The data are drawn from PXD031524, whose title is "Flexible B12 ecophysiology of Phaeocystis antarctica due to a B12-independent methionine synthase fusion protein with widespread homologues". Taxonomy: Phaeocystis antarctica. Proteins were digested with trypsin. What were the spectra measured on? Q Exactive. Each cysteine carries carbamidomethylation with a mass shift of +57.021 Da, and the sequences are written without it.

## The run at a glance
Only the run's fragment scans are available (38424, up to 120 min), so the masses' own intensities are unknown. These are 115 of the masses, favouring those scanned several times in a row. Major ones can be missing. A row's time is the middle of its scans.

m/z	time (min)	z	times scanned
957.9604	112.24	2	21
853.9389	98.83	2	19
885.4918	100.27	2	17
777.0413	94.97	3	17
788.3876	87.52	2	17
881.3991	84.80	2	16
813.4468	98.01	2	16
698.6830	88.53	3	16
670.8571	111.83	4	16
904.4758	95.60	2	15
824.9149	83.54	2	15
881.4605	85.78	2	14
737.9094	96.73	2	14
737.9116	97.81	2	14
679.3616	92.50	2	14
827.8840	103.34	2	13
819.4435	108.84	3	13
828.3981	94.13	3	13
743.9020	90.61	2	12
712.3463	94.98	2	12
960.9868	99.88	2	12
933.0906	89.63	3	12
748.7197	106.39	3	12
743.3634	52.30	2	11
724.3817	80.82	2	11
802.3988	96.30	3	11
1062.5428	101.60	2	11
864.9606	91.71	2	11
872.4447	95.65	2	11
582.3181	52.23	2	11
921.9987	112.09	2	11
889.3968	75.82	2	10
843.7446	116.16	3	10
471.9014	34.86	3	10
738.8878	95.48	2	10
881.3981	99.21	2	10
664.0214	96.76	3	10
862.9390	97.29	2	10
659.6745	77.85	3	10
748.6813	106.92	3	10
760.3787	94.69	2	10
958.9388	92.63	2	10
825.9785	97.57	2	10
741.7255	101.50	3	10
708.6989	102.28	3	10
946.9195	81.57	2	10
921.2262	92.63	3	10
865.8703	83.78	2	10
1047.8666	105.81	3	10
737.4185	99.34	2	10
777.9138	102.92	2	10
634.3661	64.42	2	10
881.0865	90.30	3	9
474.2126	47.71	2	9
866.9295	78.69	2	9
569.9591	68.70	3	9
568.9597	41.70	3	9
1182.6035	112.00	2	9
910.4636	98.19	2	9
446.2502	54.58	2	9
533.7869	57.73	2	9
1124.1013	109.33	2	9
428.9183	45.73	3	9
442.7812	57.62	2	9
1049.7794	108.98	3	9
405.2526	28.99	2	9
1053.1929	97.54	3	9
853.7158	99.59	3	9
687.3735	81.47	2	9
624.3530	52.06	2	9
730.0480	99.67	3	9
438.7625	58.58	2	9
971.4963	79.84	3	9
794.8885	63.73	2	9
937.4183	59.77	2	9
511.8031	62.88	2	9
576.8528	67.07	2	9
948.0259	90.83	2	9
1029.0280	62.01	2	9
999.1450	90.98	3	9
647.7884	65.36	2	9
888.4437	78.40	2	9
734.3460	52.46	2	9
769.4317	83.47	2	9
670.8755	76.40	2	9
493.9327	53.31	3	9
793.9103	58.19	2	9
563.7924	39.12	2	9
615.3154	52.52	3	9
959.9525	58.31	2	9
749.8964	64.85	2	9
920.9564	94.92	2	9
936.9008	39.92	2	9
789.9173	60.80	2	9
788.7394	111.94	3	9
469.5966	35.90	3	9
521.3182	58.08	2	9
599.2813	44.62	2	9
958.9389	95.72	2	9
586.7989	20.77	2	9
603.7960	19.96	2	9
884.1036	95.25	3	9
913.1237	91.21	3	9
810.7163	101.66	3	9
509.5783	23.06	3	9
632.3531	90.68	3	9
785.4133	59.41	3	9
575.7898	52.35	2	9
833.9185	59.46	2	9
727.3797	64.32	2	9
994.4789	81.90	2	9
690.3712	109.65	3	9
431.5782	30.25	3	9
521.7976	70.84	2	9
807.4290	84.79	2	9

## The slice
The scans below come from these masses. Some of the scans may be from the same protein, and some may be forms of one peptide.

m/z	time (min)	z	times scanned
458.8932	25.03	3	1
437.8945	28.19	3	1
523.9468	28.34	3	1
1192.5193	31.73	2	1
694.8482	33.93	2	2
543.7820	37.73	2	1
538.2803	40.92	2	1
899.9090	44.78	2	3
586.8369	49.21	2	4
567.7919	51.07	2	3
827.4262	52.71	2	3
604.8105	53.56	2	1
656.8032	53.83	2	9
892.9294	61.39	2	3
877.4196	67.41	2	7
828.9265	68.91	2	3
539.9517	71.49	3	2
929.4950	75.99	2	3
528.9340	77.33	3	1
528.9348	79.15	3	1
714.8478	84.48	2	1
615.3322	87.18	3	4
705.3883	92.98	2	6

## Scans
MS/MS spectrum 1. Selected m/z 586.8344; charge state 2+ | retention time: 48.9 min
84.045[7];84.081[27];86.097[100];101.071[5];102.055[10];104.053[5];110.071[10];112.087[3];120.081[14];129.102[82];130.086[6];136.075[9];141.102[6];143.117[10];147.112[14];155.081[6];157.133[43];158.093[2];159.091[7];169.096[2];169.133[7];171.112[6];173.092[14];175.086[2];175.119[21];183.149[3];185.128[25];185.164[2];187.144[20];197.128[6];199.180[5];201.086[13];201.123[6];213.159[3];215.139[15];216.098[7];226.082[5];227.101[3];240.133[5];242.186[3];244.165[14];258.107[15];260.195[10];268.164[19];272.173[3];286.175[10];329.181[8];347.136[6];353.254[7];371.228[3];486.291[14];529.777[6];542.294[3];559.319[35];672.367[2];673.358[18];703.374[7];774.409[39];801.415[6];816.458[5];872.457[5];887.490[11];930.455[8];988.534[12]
Best match: ALTLTNPSSLR
Match confidence: 99%
Protein: Vesicle-fusing ATPase (PANT1444_LOCUS8163, A0A7S0HIC7)
Annotation:
| m/z | ion |
|---|---|
| 86.097 | imm(L/I) |
| 112.087 | imm(R-17) |
| 157.133 | a2 |
| 158.093 | y1-17 |
| 175.119 | y1 |
| 185.128 | b2 |
| 187.144 | int(LT-28) |
| 197.128 | int(LT-18) |
| 201.123 | int(SL) |
| 215.139 | int(LT) |
| 216.098 | int(TN) |
| 268.164 | b3-18 |
| 286.175 | b3 |
| 329.181 | int(LTN) |
| 542.294 | y5-17 |
| 559.319 | y5 |
| 673.358 | y6 |
| 774.409 | y7 |
| 887.490 | y8 |
| 988.534 | y9 |

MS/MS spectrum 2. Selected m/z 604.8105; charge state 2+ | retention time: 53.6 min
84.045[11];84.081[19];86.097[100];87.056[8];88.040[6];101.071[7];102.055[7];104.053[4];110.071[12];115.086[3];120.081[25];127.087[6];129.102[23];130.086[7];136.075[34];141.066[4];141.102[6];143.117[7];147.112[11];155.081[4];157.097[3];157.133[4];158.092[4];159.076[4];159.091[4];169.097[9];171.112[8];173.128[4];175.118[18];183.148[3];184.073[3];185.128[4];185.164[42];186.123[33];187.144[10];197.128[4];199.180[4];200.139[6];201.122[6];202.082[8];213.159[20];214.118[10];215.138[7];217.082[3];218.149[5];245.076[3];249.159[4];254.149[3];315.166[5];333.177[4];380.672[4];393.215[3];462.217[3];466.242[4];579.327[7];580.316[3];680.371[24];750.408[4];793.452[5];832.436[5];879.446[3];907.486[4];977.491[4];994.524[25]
Best match: NVYSGLIEDAK
Match confidence: 99%
Protein: Uncharacterized protein (PANT1444_LOCUS10572, A0A7S0EMR9)
Annotation:
| m/z | ion |
|---|---|
| 84.045 | imm(E-18) |
| 84.081 | imm(K-17) |
| 86.097 | imm(L/I) |
| 87.056 | a1 |
| 88.040 | imm(D) |
| 102.055 | imm(E) |
| 129.102 | y1-18 |
| 130.086 | y1-17 |
| 136.075 | imm(Y) |
| 147.112 | y1 |
| 186.123 | a2 |
| 200.139 | y2-18 |
| 201.122 | y2-17 |
| 214.118 | b2 |
| 218.149 | y2 |
| 315.166 | y3-18 |
| 333.177 | y3 |
| 462.217 | y4 |
| 832.436 | y8 |
| 977.491 | y9-18 |
Probable co-eluting peptide: VLSNITLQYR (2+, m/z 603.85): y1 175.118, b2 213.159, y3 466.242, y4 579.327, y5 680.371, y6 793.452, y8 994.524

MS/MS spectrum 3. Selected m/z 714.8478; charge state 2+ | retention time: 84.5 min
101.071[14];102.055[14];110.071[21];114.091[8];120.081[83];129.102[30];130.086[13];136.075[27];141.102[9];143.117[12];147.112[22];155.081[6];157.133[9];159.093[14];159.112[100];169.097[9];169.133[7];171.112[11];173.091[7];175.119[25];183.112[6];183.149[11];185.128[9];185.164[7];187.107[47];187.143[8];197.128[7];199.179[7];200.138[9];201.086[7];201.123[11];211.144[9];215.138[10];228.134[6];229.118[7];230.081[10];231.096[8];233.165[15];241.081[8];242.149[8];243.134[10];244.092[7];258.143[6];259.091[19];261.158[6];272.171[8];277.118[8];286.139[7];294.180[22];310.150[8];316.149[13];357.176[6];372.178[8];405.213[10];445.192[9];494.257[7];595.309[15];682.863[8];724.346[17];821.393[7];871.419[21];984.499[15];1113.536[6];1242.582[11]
Best match: SVEELFETAEFK
Match confidence: 99%
Protein: Uncharacterized protein (PANT1444_LOCUS20132, A0A7S0I3G6)
Annotation:
| m/z | ion |
|---|---|
| 102.055 | imm(E) |
| 120.081 | imm(F) |
| 129.102 | y1-18 |
| 130.086 | y1-17 |
| 147.112 | y1 |
| 155.081 | int(TA-18) |
| 159.112 | a2 |
| 169.097 | b2-18 |
| 173.091 | int(TA) |
| 187.107 | b2 |
| 201.086 | int(AE) |
| 201.123 | int(VE-28) |
| 215.138 | int(EL-28) |
| 229.118 | int(VE) |
| 231.096 | int(ET) |
| 233.165 | int(LF-28) |
| 241.081 | int(EE-18) |
| 243.134 | int(EL) |
| 259.091 | int(EE) |
| 261.158 | int(LF) |
| 277.118 | int(FE) |
| 294.180 | y2 |
| 316.149 | b3 |
| 372.178 | int(EEL) |
| 405.213 | y3-18 |
| 445.192 | b4 |
| 494.257 | y4 |
| 595.309 | y5 |
| 724.346 | y6 |
| 871.419 | y7 |
| 984.499 | y8 |
| 1113.536 | y9 |
| 1242.582 | y10 |

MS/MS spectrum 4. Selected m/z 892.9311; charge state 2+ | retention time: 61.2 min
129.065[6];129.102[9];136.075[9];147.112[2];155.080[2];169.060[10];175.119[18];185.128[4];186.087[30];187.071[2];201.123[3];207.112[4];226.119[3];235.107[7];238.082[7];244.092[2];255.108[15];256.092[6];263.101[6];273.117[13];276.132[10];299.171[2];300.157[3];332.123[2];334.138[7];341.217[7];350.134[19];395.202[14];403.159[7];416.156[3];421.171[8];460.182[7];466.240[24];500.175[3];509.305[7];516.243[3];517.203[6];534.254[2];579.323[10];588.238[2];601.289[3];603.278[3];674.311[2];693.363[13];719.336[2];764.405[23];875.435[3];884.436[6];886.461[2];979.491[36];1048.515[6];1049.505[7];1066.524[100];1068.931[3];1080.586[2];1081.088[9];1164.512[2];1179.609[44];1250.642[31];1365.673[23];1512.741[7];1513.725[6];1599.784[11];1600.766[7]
Best match: GQSFDALSSQANIAGYR
Match confidence: 99%
Protein: proton-translocating NAD(P)(+) transhydrogenase (PANT1444_LOCUS2863, A0A7S0E2C6)
Annotation:
| m/z | ion |
|---|---|
| 129.065 | int(AG) |
| 136.075 | imm(Y) |
| 169.060 | b2-17 |
| 175.119 | y1 |
| 185.128 | int(AL) |
| 186.087 | b2 |
| 187.071 | int(DA) |
| 201.123 | int(LS) |
| 207.112 | int(SF-28) |
| 235.107 | int(SF) |
| 255.108 | b3-18 |
| 256.092 | b3-17 |
| 263.101 | int(FD) |
| 273.117 | b3 |
| 299.171 | int(ANI) |
| 300.157 | int(DAL) |
| 332.123 | int(SFD-18) |
| 334.138 | int(FDA) |
| 350.134 | int(SFD) |
| 395.202 | y3 |
| 403.159 | b4-17 |
| 421.171 | int(SFDA) |
| 466.240 | y4 |
| 517.203 | b5-18 |
| 579.323 | y5 |
| 588.238 | b6-18 |
| 693.363 | y6 |
| 719.336 | b7 |
| 764.405 | y7 |
| 875.435 | y8-17 |
| 979.491 | y9 |
| 1048.515 | y10-18 |
| 1049.505 | y10-17 |
| 1066.524 | y10 |
| 1179.609 | y11 |
| 1250.642 | y12 |
| 1365.673 | y13 |
| 1512.741 | y14 |
| 1599.784 | y15 |

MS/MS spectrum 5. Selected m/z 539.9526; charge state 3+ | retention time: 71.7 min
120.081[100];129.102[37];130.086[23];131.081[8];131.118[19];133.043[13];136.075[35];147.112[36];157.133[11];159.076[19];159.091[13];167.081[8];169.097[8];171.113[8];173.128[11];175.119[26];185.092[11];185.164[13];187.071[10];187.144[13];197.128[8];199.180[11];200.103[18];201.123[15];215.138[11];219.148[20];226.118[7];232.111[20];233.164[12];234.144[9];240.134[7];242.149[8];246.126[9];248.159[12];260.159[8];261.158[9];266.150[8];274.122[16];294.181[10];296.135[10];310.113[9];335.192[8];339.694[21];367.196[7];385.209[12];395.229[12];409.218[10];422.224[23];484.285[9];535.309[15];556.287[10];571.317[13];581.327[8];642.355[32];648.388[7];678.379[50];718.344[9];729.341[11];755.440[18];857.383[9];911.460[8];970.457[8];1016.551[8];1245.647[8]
Best match: VFGDHATELLISSTK
Match confidence: 99%
Protein: Nodulation protein E (PANT1444_LOCUS14567, A0A7S0HRJ1)
Annotation:
| m/z | ion |
|---|---|
| 120.081 | imm(F) |
| 129.102 | y1-18 |
| 130.086 | y1-17 |
| 147.112 | y1 |
| 219.148 | a2 |
| 248.159 | y2 |
| 310.113 | int(GDH) |
| 335.192 | y3 |
| 422.224 | y4 |
| 535.309 | y5 |
| 648.388 | y6 |
| 857.383 | b8 |
| 970.457 | b9 |

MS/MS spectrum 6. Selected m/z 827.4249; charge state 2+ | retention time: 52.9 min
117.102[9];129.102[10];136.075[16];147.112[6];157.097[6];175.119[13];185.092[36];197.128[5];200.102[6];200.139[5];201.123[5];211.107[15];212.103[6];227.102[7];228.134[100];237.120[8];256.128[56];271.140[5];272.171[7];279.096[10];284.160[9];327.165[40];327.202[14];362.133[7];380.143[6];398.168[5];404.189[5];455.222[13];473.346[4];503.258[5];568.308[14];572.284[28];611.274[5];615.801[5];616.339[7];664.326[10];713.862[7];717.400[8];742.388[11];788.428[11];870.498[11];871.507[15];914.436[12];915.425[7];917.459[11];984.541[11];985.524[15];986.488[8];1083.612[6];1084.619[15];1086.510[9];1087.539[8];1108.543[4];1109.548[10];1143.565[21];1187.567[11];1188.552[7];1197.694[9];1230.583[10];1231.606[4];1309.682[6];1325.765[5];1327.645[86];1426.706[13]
Best match: VQVPSPEEATLVNDR
Match confidence: 99%
Protein: proton-translocating NAD(P)(+) transhydrogenase (PANT1444_LOCUS2863, A0A7S0E2C6)
Annotation:
| m/z | ion |
|---|---|
| 157.097 | int(PS-28) |
| 175.119 | y1 |
| 185.092 | int(PS) |
| 197.128 | int(VP) |
| 200.139 | a2 |
| 211.107 | b2-17 |
| 227.102 | int(PE) |
| 228.134 | b2 |
| 284.160 | int(VPS) |
| 327.202 | b3 |
| 404.189 | y3 |
| 503.258 | y4 |
| 572.284 | y10^2+ |
| 615.801 | y11^2+ |
| 616.339 | y5 |
| 664.326 | y12^2+ |
| 713.862 | y13^2+ |
| 788.428 | y7 |
| 917.459 | y8 |
| 1143.565 | y10 |
| 1230.583 | y11 |
| 1327.645 | y12 |
| 1426.706 | y13 |

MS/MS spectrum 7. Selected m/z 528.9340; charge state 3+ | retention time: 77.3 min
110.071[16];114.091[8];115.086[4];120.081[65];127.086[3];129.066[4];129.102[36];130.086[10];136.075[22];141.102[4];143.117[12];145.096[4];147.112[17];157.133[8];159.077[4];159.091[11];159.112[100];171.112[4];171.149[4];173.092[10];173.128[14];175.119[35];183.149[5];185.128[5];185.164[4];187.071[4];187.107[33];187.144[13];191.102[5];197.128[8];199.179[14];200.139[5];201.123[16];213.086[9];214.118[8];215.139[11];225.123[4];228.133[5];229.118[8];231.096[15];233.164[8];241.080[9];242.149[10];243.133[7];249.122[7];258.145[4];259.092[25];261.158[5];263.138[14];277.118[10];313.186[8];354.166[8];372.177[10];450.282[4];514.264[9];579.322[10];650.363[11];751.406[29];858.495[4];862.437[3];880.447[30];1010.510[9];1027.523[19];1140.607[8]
Compared with scan 3, the neutral mass is about 156.10 Da heavier. Shared peaks include scan 3's b2. Moved by the same mass: scan 3's y2 to 450.282 (y3 here), y4 to 650.363 (y5 here), y5 to 751.406 (y6 here), y6 to 880.447 (y7 here), y7 to 1027.523 (y8 here).
Best match: SVEELFETAEFKR
Match confidence: 99%
Protein: Uncharacterized protein (PANT1444_LOCUS20132, A0A7S0I3G6)
Annotation:
| m/z | ion |
|---|---|
| 120.081 | imm(F) |
| 145.096 | int(TA-28) |
| 159.112 | a2 |
| 173.092 | int(TA) |
| 175.119 | y1 |
| 187.107 | b2 |
| 201.123 | int(VE-28) |
| 213.086 | int(ET-18) |
| 215.139 | int(EL-28) |
| 225.123 | int(EL-18) |
| 229.118 | int(VE) |
| 231.096 | int(ET) |
| 233.164 | int(LF-28) |
| 241.080 | int(EE-18) |
| 243.133 | int(EL) |
| 249.122 | int(FE-28) |
| 259.092 | int(EE) |
| 261.158 | int(LF) |
| 277.118 | int(FE) |
| 354.166 | int(EEL-18) |
| 372.177 | int(EEL) |
| 450.282 | y3 |
| 514.264 | y8^2+ |
| 579.322 | y4 |
| 650.363 | y5 |
| 751.406 | y6 |
| 862.437 | y7-18 |
| 880.447 | y7 |
| 1010.510 | y8-17 |
| 1027.523 | y8 |
| 1140.607 | y9 |

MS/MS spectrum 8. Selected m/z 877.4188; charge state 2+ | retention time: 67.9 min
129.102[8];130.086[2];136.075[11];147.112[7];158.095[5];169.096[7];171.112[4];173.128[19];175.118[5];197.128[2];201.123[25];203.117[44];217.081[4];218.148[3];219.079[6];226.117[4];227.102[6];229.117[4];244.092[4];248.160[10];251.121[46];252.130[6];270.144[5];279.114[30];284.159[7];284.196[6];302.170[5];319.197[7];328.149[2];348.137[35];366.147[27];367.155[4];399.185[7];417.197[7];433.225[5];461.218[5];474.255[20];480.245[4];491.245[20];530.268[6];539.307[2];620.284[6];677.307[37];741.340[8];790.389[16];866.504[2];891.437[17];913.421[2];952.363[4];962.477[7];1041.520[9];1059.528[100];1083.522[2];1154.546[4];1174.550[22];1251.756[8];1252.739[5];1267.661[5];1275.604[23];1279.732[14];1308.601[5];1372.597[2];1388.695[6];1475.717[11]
Best match: FMSLTDPATLGEGDTAK
Match confidence: 99%
Protein: Histidine kinase/HSP90-like ATPase domain-containing protein (PANT1444_LOCUS7623, A0A7S0EG96)
Annotation:
| m/z | ion |
|---|---|
| 129.102 | y1-18 |
| 130.086 | y1-17 |
| 147.112 | y1 |
| 169.096 | int(PA) |
| 171.112 | int(LG) |
| 201.123 | y2-17 |
| 217.081 | int(TD) |
| 218.148 | y2 |
| 219.079 | int(MS) |
| 244.092 | int(GEG) |
| 251.121 | a2 |
| 270.144 | int(PAT) |
| 279.114 | b2 |
| 302.170 | y3-17 |
| 319.197 | y3 |
| 348.137 | b3-18 |
| 366.147 | b3 |
| 417.197 | y4-17 |
| 461.218 | b4-18 |
| 491.245 | y5 |
| 530.268 | y11^2+ |
| 620.284 | y6 |
| 677.307 | y7 |
| 790.389 | y8 |
| 891.437 | y9 |
| 962.477 | y10 |
| 1041.520 | y11-18 |
| 1059.528 | y11 |
| 1174.550 | y12 |
| 1275.604 | y13 |
| 1388.695 | y14 |
| 1475.717 | y15 |

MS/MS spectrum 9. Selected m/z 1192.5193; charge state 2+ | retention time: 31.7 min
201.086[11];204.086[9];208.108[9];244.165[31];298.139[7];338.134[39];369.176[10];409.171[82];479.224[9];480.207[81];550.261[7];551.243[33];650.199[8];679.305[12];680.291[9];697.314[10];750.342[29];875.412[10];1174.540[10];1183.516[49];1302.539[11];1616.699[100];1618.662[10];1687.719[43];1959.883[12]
Best match: QPEAAAEAPAEEEADESENTAPK
Match confidence: 60%
Protein: Uncharacterized protein (PANT1444_LOCUS2331, A0A7S0E1W6), if the peptide is right
Annotation:
| m/z | ion |
|---|---|
| 201.086 | int(EA) |
| 208.108 | b2-18 |
| 244.165 | y2 |
| 298.139 | int(PEA) |
| 338.134 | b3-17 |
| 369.176 | int(PEAA) |
| 409.171 | b4-17 |
| 479.224 | b5-18 |
| 480.207 | b5-17 |
| 550.261 | b6-18 |
| 551.243 | b6-17 |
| 679.305 | b7-18 |
| 680.291 | b7-17 |
| 697.314 | b7 |
| 750.342 | b8-18 |
| 875.412 | y8 |
| 1183.516 | prec-18^2+ |
| 1302.539 | y12-17 |
| 1616.699 | y15 |
| 1687.719 | y16 |

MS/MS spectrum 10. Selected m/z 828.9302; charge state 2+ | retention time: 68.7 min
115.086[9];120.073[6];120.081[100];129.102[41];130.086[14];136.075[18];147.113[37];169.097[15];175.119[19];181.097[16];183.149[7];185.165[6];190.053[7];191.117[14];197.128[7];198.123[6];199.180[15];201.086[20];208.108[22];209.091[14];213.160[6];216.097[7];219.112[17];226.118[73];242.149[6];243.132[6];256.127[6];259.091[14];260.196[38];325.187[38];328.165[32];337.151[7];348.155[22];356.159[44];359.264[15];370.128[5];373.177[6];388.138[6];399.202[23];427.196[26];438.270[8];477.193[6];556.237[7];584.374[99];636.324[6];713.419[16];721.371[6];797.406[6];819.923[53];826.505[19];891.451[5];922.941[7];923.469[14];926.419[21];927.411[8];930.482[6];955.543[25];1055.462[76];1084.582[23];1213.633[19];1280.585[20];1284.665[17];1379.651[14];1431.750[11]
Best match: QPFAEEELEPQVLK
Match confidence: 99%
Protein: Protein kinase domain-containing protein (PANT1444_LOCUS2288, A0A7S0E308)
Annotation:
| m/z | ion |
|---|---|
| 120.081 | imm(F) |
| 129.102 | y1-18 |
| 130.086 | y1-17 |
| 147.113 | y1 |
| 185.165 | int(VL-28) |
| 191.117 | int(FA-28) |
| 198.123 | a2 |
| 201.086 | int(AE) |
| 208.108 | b2-18 |
| 209.091 | b2-17 |
| 213.160 | int(VL) |
| 219.112 | int(FA) |
| 226.118 | b2 |
| 243.132 | int(EL) |
| 259.091 | int(EE) |
| 260.196 | y2 |
| 325.187 | int(PQV) |
| 348.155 | int(FAE) |
| 356.159 | b3-17 |
| 359.264 | y3 |
| 427.196 | b4-17 |
| 438.270 | int(PQVL) |
| 477.193 | int(FAEE) |
| 556.237 | b5-17 |
| 584.374 | y5 |
| 713.419 | y6 |
| 819.923 | prec-18^2+ |
| 826.505 | y7 |
| 926.419 | b8-18 |
| 927.411 | b8-17 |
| 955.543 | y8 |
| 1055.462 | b9-18 |
| 1084.582 | y9 |
| 1213.633 | y10 |
| 1280.585 | b11-18 |
| 1284.665 | y11 |
| 1379.651 | b12-18 |
| 1431.750 | y12 |

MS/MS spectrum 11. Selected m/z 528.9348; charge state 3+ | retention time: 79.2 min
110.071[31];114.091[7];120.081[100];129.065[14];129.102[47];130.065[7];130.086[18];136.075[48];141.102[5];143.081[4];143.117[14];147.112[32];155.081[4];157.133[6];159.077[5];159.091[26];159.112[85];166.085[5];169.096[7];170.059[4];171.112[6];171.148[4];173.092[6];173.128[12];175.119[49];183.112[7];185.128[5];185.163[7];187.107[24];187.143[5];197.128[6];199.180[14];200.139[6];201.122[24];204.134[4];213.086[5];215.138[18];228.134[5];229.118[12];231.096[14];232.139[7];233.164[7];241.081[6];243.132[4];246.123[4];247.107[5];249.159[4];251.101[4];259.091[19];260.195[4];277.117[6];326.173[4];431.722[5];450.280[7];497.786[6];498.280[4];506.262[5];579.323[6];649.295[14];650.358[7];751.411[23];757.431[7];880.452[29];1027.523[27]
The same precursor as scan 7, but 2 min later. Shared peaks include scan 7's b2, y1, y3, y4, y5, y6, y7 and y8.
Best match: SVEELFETAEFKR
Match confidence: 99%
Protein: Uncharacterized protein (PANT1444_LOCUS20132, A0A7S0I3G6)
Annotation:
| m/z | ion |
|---|---|
| 120.081 | imm(F) |
| 155.081 | int(TA-18) |
| 159.112 | a2 |
| 169.096 | b2-18 |
| 173.092 | int(TA) |
| 175.119 | y1 |
| 187.107 | b2 |
| 201.122 | int(VE-28) |
| 213.086 | int(ET-18) |
| 215.138 | int(EL-28) |
| 229.118 | int(VE) |
| 231.096 | int(ET) |
| 241.081 | int(EE-18) |
| 243.132 | int(EL) |
| 259.091 | int(EE) |
| 277.117 | int(FE) |
| 431.722 | y7-18^2+ |
| 450.280 | y3 |
| 579.323 | y4 |
| 650.358 | y5 |
| 751.411 | y6 |
| 880.452 | y7 |
| 1027.523 | y8 |

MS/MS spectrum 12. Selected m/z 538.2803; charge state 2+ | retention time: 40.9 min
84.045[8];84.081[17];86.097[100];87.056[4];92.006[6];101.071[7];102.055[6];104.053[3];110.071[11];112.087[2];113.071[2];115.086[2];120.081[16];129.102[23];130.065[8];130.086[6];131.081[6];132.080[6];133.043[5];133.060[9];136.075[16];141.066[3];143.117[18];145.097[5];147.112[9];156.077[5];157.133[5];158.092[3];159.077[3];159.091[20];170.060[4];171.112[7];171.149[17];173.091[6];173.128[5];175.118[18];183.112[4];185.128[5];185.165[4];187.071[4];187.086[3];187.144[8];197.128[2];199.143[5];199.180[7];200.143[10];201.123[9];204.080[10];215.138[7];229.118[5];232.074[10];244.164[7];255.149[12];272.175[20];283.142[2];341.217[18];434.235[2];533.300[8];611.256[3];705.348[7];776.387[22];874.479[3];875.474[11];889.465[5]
Best match: WLAGDVTSAR
Match confidence: 99%
Protein: Pre-mRNA-processing factor 6 (PANT1444_LOCUS11912, A0A7S0EQK3)
Annotation:
| m/z | ion |
|---|---|
| 86.097 | imm(L/I) |
| 112.087 | imm(R-17) |
| 158.092 | y1-17 |
| 159.091 | imm(W) |
| 175.118 | y1 |
| 272.175 | a2 |
| 434.235 | y4 |
| 533.300 | y5 |
| 705.348 | y7 |
| 776.387 | y8 |
| 889.465 | y9 |

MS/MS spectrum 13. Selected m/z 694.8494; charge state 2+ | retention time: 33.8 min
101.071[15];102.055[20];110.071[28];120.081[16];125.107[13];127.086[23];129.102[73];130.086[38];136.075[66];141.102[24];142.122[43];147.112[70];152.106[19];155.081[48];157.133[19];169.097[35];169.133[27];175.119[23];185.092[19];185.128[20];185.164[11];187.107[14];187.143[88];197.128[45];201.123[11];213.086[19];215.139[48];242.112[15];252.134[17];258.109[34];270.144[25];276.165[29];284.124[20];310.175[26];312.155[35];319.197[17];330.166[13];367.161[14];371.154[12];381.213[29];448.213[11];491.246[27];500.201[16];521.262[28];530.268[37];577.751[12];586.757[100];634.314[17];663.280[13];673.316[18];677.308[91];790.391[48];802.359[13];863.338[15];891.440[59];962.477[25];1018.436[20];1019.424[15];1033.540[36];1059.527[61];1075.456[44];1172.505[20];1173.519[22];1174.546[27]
Compared with scan 8, the neutral mass is about 365.14 Da lighter. Recurring here: scan 8's y5, y7, y8, y9, y10, y11, y11^2+ and y12.
Best match: LTDPATLGEGDTAK
Match confidence: 99%
Protein: Histidine kinase/HSP90-like ATPase domain-containing protein (PANT1444_LOCUS7623, A0A7S0EG96)
Annotation:
| m/z | ion |
|---|---|
| 102.055 | imm(E) |
| 129.102 | y1-18 |
| 130.086 | y1-17 |
| 147.112 | y1 |
| 187.143 | a2 |
| 197.128 | b2-18 |
| 201.123 | y2-17 |
| 215.139 | b2 |
| 252.134 | int(PAT-18) |
| 270.144 | int(PAT) |
| 284.124 | int(DPA) |
| 312.155 | b3-18 |
| 319.197 | y3 |
| 330.166 | b3 |
| 491.246 | y5 |
| 521.262 | y11-18^2+ |
| 530.268 | y11^2+ |
| 677.308 | y7 |
| 790.391 | y8 |
| 891.440 | y9 |
| 962.477 | y10 |
| 1059.527 | y11 |
| 1174.546 | y12 |

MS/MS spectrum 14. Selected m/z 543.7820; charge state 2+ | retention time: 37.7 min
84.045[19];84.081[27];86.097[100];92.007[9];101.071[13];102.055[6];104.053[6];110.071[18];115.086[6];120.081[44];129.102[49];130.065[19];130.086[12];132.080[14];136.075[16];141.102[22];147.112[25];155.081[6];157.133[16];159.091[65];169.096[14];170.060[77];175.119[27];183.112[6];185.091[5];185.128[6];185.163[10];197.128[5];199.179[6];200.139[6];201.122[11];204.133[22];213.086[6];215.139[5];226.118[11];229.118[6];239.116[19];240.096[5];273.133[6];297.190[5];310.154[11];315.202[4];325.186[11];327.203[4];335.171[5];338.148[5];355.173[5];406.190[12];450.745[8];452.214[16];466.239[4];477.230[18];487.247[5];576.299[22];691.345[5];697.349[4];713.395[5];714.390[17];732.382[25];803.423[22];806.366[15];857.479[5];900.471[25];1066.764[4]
Best match: WPAGVVASDGK
Match confidence: 99%
Protein: CSD domain-containing protein (PANT1444_LOCUS8356, A0A7S0EH47)
Annotation:
| m/z | ion |
|---|---|
| 84.081 | imm(K-17) |
| 129.102 | y1-18 |
| 130.086 | y1-17 |
| 147.112 | y1 |
| 159.091 | imm(W) |
| 204.133 | y2 |
| 226.118 | int(PAG) |
| 239.116 | y5^2+ |
| 325.186 | int(PAGV) |
| 327.203 | int(AGVV) |
| 355.173 | b3 |
| 406.190 | y4 |
| 450.745 | y10^2+ |
| 477.230 | y5 |
| 576.299 | y6 |
| 714.390 | y8-18 |
| 732.382 | y8 |
| 803.423 | y9 |
| 900.471 | y10 |

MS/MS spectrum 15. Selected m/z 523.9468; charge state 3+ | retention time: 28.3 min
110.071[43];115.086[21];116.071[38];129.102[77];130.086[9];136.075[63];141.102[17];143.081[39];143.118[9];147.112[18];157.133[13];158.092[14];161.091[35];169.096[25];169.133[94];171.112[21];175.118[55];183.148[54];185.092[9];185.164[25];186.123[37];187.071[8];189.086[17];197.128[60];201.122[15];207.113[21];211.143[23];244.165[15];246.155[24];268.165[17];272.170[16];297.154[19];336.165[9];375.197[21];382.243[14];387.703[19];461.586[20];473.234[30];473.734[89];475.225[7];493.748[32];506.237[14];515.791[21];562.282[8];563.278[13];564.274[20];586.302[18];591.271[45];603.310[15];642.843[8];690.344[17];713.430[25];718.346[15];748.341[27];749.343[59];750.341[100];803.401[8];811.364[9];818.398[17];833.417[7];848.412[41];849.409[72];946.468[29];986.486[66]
Best match: STPLGKPAGAVTDEAR
Match confidence: 99%
Protein: Uncharacterized protein (PANT1444_LOCUS601, A0A7S0H8Z3)
Annotation:
| m/z | ion |
|---|---|
| 158.092 | y1-17 |
| 161.091 | a2 |
| 175.118 | y1 |
| 189.086 | b2 |
| 246.155 | y2 |
| 375.197 | y3 |
| 493.748 | y10^2+ |
| 586.302 | y12^2+ |
| 591.271 | y5 |
| 642.843 | y13^2+ |
| 690.344 | y6 |
| 818.398 | y8 |
| 986.486 | y10 |

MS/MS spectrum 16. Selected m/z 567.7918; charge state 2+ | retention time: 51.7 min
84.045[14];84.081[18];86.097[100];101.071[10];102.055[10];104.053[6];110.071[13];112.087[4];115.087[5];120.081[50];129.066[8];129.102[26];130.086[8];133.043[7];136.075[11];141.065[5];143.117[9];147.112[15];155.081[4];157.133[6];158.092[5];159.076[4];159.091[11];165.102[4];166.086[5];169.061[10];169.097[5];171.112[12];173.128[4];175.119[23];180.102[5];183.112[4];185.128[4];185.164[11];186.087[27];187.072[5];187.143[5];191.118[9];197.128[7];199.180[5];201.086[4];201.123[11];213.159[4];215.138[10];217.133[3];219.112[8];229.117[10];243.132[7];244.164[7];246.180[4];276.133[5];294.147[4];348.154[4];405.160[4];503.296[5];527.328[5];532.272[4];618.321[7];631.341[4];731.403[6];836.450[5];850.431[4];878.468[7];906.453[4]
Best match: VEFQVIEDR
Match confidence: 98%
Protein: CSD domain-containing protein (PANT1444_LOCUS8356, A0A7S0EH47)
Annotation:
| m/z | ion |
|---|---|
| 84.045 | imm(E-18) |
| 86.097 | imm(L/I) |
| 101.071 | imm(Q) |
| 102.055 | imm(E) |
| 112.087 | imm(R-17) |
| 120.081 | imm(F) |
| 158.092 | y1-17 |
| 175.119 | y1 |
| 201.123 | a2 |
| 229.117 | b2 |
| 532.272 | y4 |
| 631.341 | y5 |
| 906.453 | y7 |

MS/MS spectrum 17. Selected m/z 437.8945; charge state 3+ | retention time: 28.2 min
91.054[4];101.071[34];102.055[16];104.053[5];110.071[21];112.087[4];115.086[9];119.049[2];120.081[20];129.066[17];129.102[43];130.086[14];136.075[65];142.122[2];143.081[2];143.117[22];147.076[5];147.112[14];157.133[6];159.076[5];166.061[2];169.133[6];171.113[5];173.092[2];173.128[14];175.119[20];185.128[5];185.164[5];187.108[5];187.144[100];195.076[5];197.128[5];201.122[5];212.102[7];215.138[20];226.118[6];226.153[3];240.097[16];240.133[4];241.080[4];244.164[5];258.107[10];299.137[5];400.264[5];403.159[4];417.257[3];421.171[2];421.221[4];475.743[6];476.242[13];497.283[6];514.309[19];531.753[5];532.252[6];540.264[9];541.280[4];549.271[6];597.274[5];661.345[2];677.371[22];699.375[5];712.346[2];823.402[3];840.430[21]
Best match: TLEQYYNRPK
Match confidence: 99%
Protein: Ycf80 (ycf80, G9FIB4)
Annotation:
| m/z | ion |
|---|---|
| 101.071 | imm(Q) |
| 102.055 | imm(E) |
| 112.087 | imm(R-17) |
| 129.102 | y1-18 |
| 130.086 | y1-17 |
| 136.075 | imm(Y) |
| 147.112 | y1 |
| 187.144 | a2 |
| 197.128 | b2-18 |
| 215.138 | b2 |
| 226.153 | y2-18 |
| 240.097 | int(EQ-18) |
| 244.164 | y2 |
| 258.107 | int(EQ) |
| 400.264 | y3 |
| 403.159 | int(EQY-18) |
| 421.171 | int(EQY) |
| 476.242 | y7-17^2+ |
| 497.283 | y4-17 |
| 514.309 | y4 |
| 540.264 | y8-18^2+ |
| 549.271 | y8^2+ |
| 597.274 | int(YYNR) |
| 677.371 | y5 |
| 823.402 | y6-17 |
| 840.430 | y6 |

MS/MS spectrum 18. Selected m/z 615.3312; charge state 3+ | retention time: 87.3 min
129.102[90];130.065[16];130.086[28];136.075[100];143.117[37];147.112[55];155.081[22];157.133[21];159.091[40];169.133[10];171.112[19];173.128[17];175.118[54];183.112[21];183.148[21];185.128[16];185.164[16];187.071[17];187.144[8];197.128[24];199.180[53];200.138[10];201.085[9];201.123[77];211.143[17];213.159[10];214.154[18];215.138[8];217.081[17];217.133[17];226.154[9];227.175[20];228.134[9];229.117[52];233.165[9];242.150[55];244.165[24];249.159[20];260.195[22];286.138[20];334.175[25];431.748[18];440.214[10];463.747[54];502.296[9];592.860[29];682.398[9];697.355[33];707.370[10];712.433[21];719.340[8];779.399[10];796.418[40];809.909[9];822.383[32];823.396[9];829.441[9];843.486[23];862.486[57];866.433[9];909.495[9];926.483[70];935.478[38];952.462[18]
Best match: DLKPENVLLDENGFLK
Match confidence: 90%
Protein: Protein kinase domain-containing protein (PANT1444_LOCUS2288, A0A7S0E308)
Annotation:
| m/z | ion |
|---|---|
| 129.102 | y1-18 |
| 130.086 | y1-17 |
| 147.112 | y1 |
| 201.123 | a2 |
| 229.117 | b2 |
| 260.195 | y2 |
| 440.214 | int(PENV) |
| 697.355 | b6 |
| 707.370 | y6 |
| 796.418 | b7 |
| 909.495 | b8 |
| 935.478 | y8 |

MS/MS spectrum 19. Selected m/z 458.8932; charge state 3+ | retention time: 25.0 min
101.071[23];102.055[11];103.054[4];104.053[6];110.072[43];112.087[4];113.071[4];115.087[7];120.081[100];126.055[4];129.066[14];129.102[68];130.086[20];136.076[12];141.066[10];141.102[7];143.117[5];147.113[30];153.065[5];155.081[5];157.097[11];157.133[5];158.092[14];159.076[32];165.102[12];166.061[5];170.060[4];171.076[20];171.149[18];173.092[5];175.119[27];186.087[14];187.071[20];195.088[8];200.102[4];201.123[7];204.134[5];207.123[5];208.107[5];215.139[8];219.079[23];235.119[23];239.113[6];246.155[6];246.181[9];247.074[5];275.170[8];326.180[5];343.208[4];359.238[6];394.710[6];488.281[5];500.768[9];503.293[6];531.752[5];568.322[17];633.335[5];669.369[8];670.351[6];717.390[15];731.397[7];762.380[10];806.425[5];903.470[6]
Best match: DMQPPHTPQPAR
Match confidence: 90%
Protein: Protein kinase domain-containing protein (PANT1444_LOCUS2288, A0A7S0E308)
Annotation:
| m/z | ion |
|---|---|
| 101.071 | imm(Q) |
| 104.053 | imm(M) |
| 110.072 | imm(H) |
| 112.087 | imm(R-17) |
| 158.092 | y1-17 |
| 175.119 | y1 |
| 219.079 | a2 |
| 246.155 | y2 |
| 247.074 | b2 |
| 326.180 | y3-17 |
| 343.208 | y3 |
| 394.710 | y7-18^2+ |
| 500.768 | y9^2+ |
| 568.322 | y5 |
| 669.369 | y6 |
| 806.425 | y7 |
| 903.470 | y8 |

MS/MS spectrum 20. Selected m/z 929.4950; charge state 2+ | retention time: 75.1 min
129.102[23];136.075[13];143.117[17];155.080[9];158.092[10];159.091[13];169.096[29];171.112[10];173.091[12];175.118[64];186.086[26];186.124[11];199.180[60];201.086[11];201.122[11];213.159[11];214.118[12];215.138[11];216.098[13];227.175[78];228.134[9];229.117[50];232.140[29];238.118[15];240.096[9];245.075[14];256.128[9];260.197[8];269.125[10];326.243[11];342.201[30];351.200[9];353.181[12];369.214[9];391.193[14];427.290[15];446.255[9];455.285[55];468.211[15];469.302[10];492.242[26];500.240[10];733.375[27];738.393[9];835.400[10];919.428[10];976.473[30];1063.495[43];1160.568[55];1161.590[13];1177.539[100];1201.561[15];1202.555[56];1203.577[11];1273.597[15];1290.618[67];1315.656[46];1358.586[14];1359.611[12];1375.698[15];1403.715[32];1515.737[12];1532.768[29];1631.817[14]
Best match: not identified

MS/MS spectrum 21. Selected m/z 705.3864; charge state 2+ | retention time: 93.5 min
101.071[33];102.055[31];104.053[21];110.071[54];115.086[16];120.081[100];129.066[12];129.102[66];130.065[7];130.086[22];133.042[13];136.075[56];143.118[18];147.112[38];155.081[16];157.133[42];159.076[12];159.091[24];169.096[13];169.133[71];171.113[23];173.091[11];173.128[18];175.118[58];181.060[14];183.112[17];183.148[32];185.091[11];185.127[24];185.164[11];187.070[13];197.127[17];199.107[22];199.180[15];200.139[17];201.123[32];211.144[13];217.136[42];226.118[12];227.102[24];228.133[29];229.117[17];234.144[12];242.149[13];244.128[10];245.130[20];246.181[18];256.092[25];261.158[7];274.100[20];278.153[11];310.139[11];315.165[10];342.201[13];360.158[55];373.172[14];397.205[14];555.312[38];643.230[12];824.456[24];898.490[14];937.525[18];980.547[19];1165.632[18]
Best match: LMDIIINSLYSK
Match confidence: 99%
Protein: Histidine kinase/HSP90-like ATPase domain-containing protein (PANT1444_LOCUS7623, A0A7S0EG96)
Annotation:
| m/z | ion |
|---|---|
| 104.053 | imm(M) |
| 129.102 | y1-18 |
| 130.086 | y1-17 |
| 136.075 | imm(Y) |
| 147.112 | y1 |
| 217.136 | a2 |
| 234.144 | y2 |
| 245.130 | b2 |
| 315.165 | int(INS) |
| 342.201 | int(DII) |
| 360.158 | b3 |
| 397.205 | y3 |
| 824.456 | y7 |
| 937.525 | y8 |
| 1165.632 | y10 |

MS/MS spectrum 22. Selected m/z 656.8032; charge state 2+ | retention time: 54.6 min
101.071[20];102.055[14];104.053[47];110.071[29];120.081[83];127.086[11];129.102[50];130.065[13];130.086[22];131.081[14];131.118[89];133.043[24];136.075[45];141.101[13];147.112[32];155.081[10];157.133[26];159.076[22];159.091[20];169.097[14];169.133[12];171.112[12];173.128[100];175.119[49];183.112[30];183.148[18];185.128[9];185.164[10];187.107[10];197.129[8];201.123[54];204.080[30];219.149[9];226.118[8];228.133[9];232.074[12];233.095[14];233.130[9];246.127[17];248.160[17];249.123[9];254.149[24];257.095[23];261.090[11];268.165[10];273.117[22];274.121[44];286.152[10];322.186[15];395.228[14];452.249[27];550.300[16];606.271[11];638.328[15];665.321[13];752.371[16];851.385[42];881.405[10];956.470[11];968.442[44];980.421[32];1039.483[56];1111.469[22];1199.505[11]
Best match: SLMEGEDVEFR with an M+1 precursor
Match confidence: 99%
Protein: CSD domain-containing protein (PANT1444_LOCUS8356, A0A7S0EH47)
Annotation:
| m/z | ion |
|---|---|
| 102.055 | imm(E) |
| 104.053 | imm(M) |
| 120.081 | imm(F) |
| 173.128 | a2 |
| 175.119 | y1 |
| 183.112 | b2-18 |
| 201.123 | b2 |
| 322.186 | y2 |
| 550.300 | y4 |
| 665.321 | y5 |
| 851.385 | y7 |
| 980.421 | y8 |
| 1111.469 | y9 |

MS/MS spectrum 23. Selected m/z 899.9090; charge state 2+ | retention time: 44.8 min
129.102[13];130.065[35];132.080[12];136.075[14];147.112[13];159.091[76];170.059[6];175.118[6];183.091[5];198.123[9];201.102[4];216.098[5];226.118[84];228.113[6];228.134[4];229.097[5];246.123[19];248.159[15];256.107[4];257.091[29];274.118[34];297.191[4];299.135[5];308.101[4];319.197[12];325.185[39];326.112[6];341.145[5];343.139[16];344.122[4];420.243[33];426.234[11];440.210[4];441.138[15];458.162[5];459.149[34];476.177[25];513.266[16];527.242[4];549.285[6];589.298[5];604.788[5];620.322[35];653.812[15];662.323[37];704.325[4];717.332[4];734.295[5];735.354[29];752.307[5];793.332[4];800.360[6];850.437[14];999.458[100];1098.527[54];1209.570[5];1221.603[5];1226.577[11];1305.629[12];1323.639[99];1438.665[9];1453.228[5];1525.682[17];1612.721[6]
Best match: WSSDPQVTYDAETATK
Match confidence: 99%
Protein: Nucleoside-diphosphate kinase (PANT1444_LOCUS9086, A0A7S0EJZ2)
Annotation:
| m/z | ion |
|---|---|
| 129.102 | y1-18 |
| 136.075 | imm(Y) |
| 147.112 | y1 |
| 159.091 | imm(W) |
| 198.123 | int(PQ-28) |
| 226.118 | int(PQ) |
| 228.134 | int(QV) |
| 246.123 | a2 |
| 248.159 | y2 |
| 256.107 | b2-18 |
| 274.118 | b2 |
| 319.197 | y3 |
| 325.185 | int(PQV) |
| 341.145 | int(DPQ) |
| 343.139 | b3-18 |
| 420.243 | y4 |
| 426.234 | int(PQVT) |
| 440.210 | int(DPQV) |
| 458.162 | b4-18 |
| 476.177 | b4 |
| 549.285 | y5 |
| 589.298 | int(PQVTY) |
| 604.788 | y11-18^2+ |
| 620.322 | y6 |
| 653.812 | y12-17^2+ |
| 662.323 | y12^2+ |
| 704.325 | int(PQVTYD) |
| 717.332 | y7-18 |
| 735.354 | y7 |
| 800.360 | b7 |
| 999.458 | y9 |
| 1098.527 | y10 |
| 1226.577 | y11 |
| 1305.629 | y12-18 |
| 1323.639 | y12 |
| 1438.665 | y13 |
| 1525.682 | y14 |
| 1612.721 | y15 |

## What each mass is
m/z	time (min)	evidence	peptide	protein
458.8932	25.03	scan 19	DMQPPHTPQPAR	Protein kinase domain-containing protein (A0A7S0E308)
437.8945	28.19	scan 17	TLEQYYNRPK	ycf80
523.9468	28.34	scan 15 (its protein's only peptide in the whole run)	STPLGKPAGAVTDEAR	Uncharacterized protein (A0A7S0H8Z3) (rests on one peptide)
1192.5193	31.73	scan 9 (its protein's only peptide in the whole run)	QPEAAAEAPAEEEADESENTAPK (uncertain)	Uncharacterized protein (A0A7S0E1W6), if the peptide is right (rests on one peptide)
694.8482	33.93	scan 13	LTDPATLGEGDTAK	Histidine kinase/HSP90-like ATPase domain-containing protein (A0A7S0EG96)
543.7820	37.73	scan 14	WPAGVVASDGK	CSD domain-containing protein (A0A7S0EH47)
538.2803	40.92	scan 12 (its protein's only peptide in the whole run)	WLAGDVTSAR	Pre-mRNA-processing factor 6 (A0A7S0EQK3) (rests on one peptide)
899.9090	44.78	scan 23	WSSDPQVTYDAETATK	Nucleoside-diphosphate kinase (A0A7S0EJZ2)
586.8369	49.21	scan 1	ALTLTNPSSLR	Vesicle-fusing ATPase (A0A7S0HIC7)
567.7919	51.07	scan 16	VEFQVIEDR	CSD domain-containing protein (A0A7S0EH47)
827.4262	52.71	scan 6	VQVPSPEEATLVNDR	proton-translocating NAD(P)(+) transhydrogenase (A0A7S0E2C6)
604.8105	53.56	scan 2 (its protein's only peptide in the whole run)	NVYSGLIEDAK	Uncharacterized protein (A0A7S0EMR9) (rests on one peptide)
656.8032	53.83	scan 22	SLMEGEDVEFR with an M+1 precursor	CSD domain-containing protein (A0A7S0EH47)
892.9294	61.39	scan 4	GQSFDALSSQANIAGYR	proton-translocating NAD(P)(+) transhydrogenase (A0A7S0E2C6)
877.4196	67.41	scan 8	FMSLTDPATLGEGDTAK	Histidine kinase/HSP90-like ATPase domain-containing protein (A0A7S0EG96)
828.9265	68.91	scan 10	QPFAEEELEPQVLK	Protein kinase domain-containing protein (A0A7S0E308)
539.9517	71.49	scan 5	VFGDHATELLISSTK	Nodulation protein E (A0A7S0HRJ1)
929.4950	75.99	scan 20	no label	-
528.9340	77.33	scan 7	SVEELFETAEFKR	Uncharacterized protein (A0A7S0I3G6)
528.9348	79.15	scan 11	SVEELFETAEFKR	Uncharacterized protein (A0A7S0I3G6)
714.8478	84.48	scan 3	SVEELFETAEFK	Uncharacterized protein (A0A7S0I3G6)
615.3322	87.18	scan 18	DLKPENVLLDENGFLK	Protein kinase domain-containing protein (A0A7S0E308)
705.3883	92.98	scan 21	LMDIIINSLYSK	Histidine kinase/HSP90-like ATPase domain-containing protein (A0A7S0EG96)

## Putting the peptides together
- Scans 3, 7 and 11: 2 peptides of Uncharacterized protein (PANT1444_LOCUS20132, A0A7S0I3G6). These scans cover residues 90-102 of its 204 residues.
- Scans 4 and 6: 2 peptides of proton-translocating NAD(P)(+) transhydrogenase (PANT1444_LOCUS2863, A0A7S0E2C6). These scans cover residues 110-124 and 162-178 of its 298 residues.
- Scans 8, 13 and 21: 3 peptides of Histidine kinase/HSP90-like ATPase domain-containing protein (PANT1444_LOCUS7623, A0A7S0EG96). These scans cover residues 79-90 and 111-127 of its 187 residues.
- Scans 10, 18 and 19: 3 peptides of Protein kinase domain-containing protein (PANT1444_LOCUS2288, A0A7S0E308). These scans cover residues 178-193 and 340-365 of its 391 residues.
- Scans 14, 16 and 22: 3 peptides of CSD domain-containing protein (PANT1444_LOCUS8356, A0A7S0EH47). These scans cover residues 56-64, 100-110 and 150-160 of its 226 residues.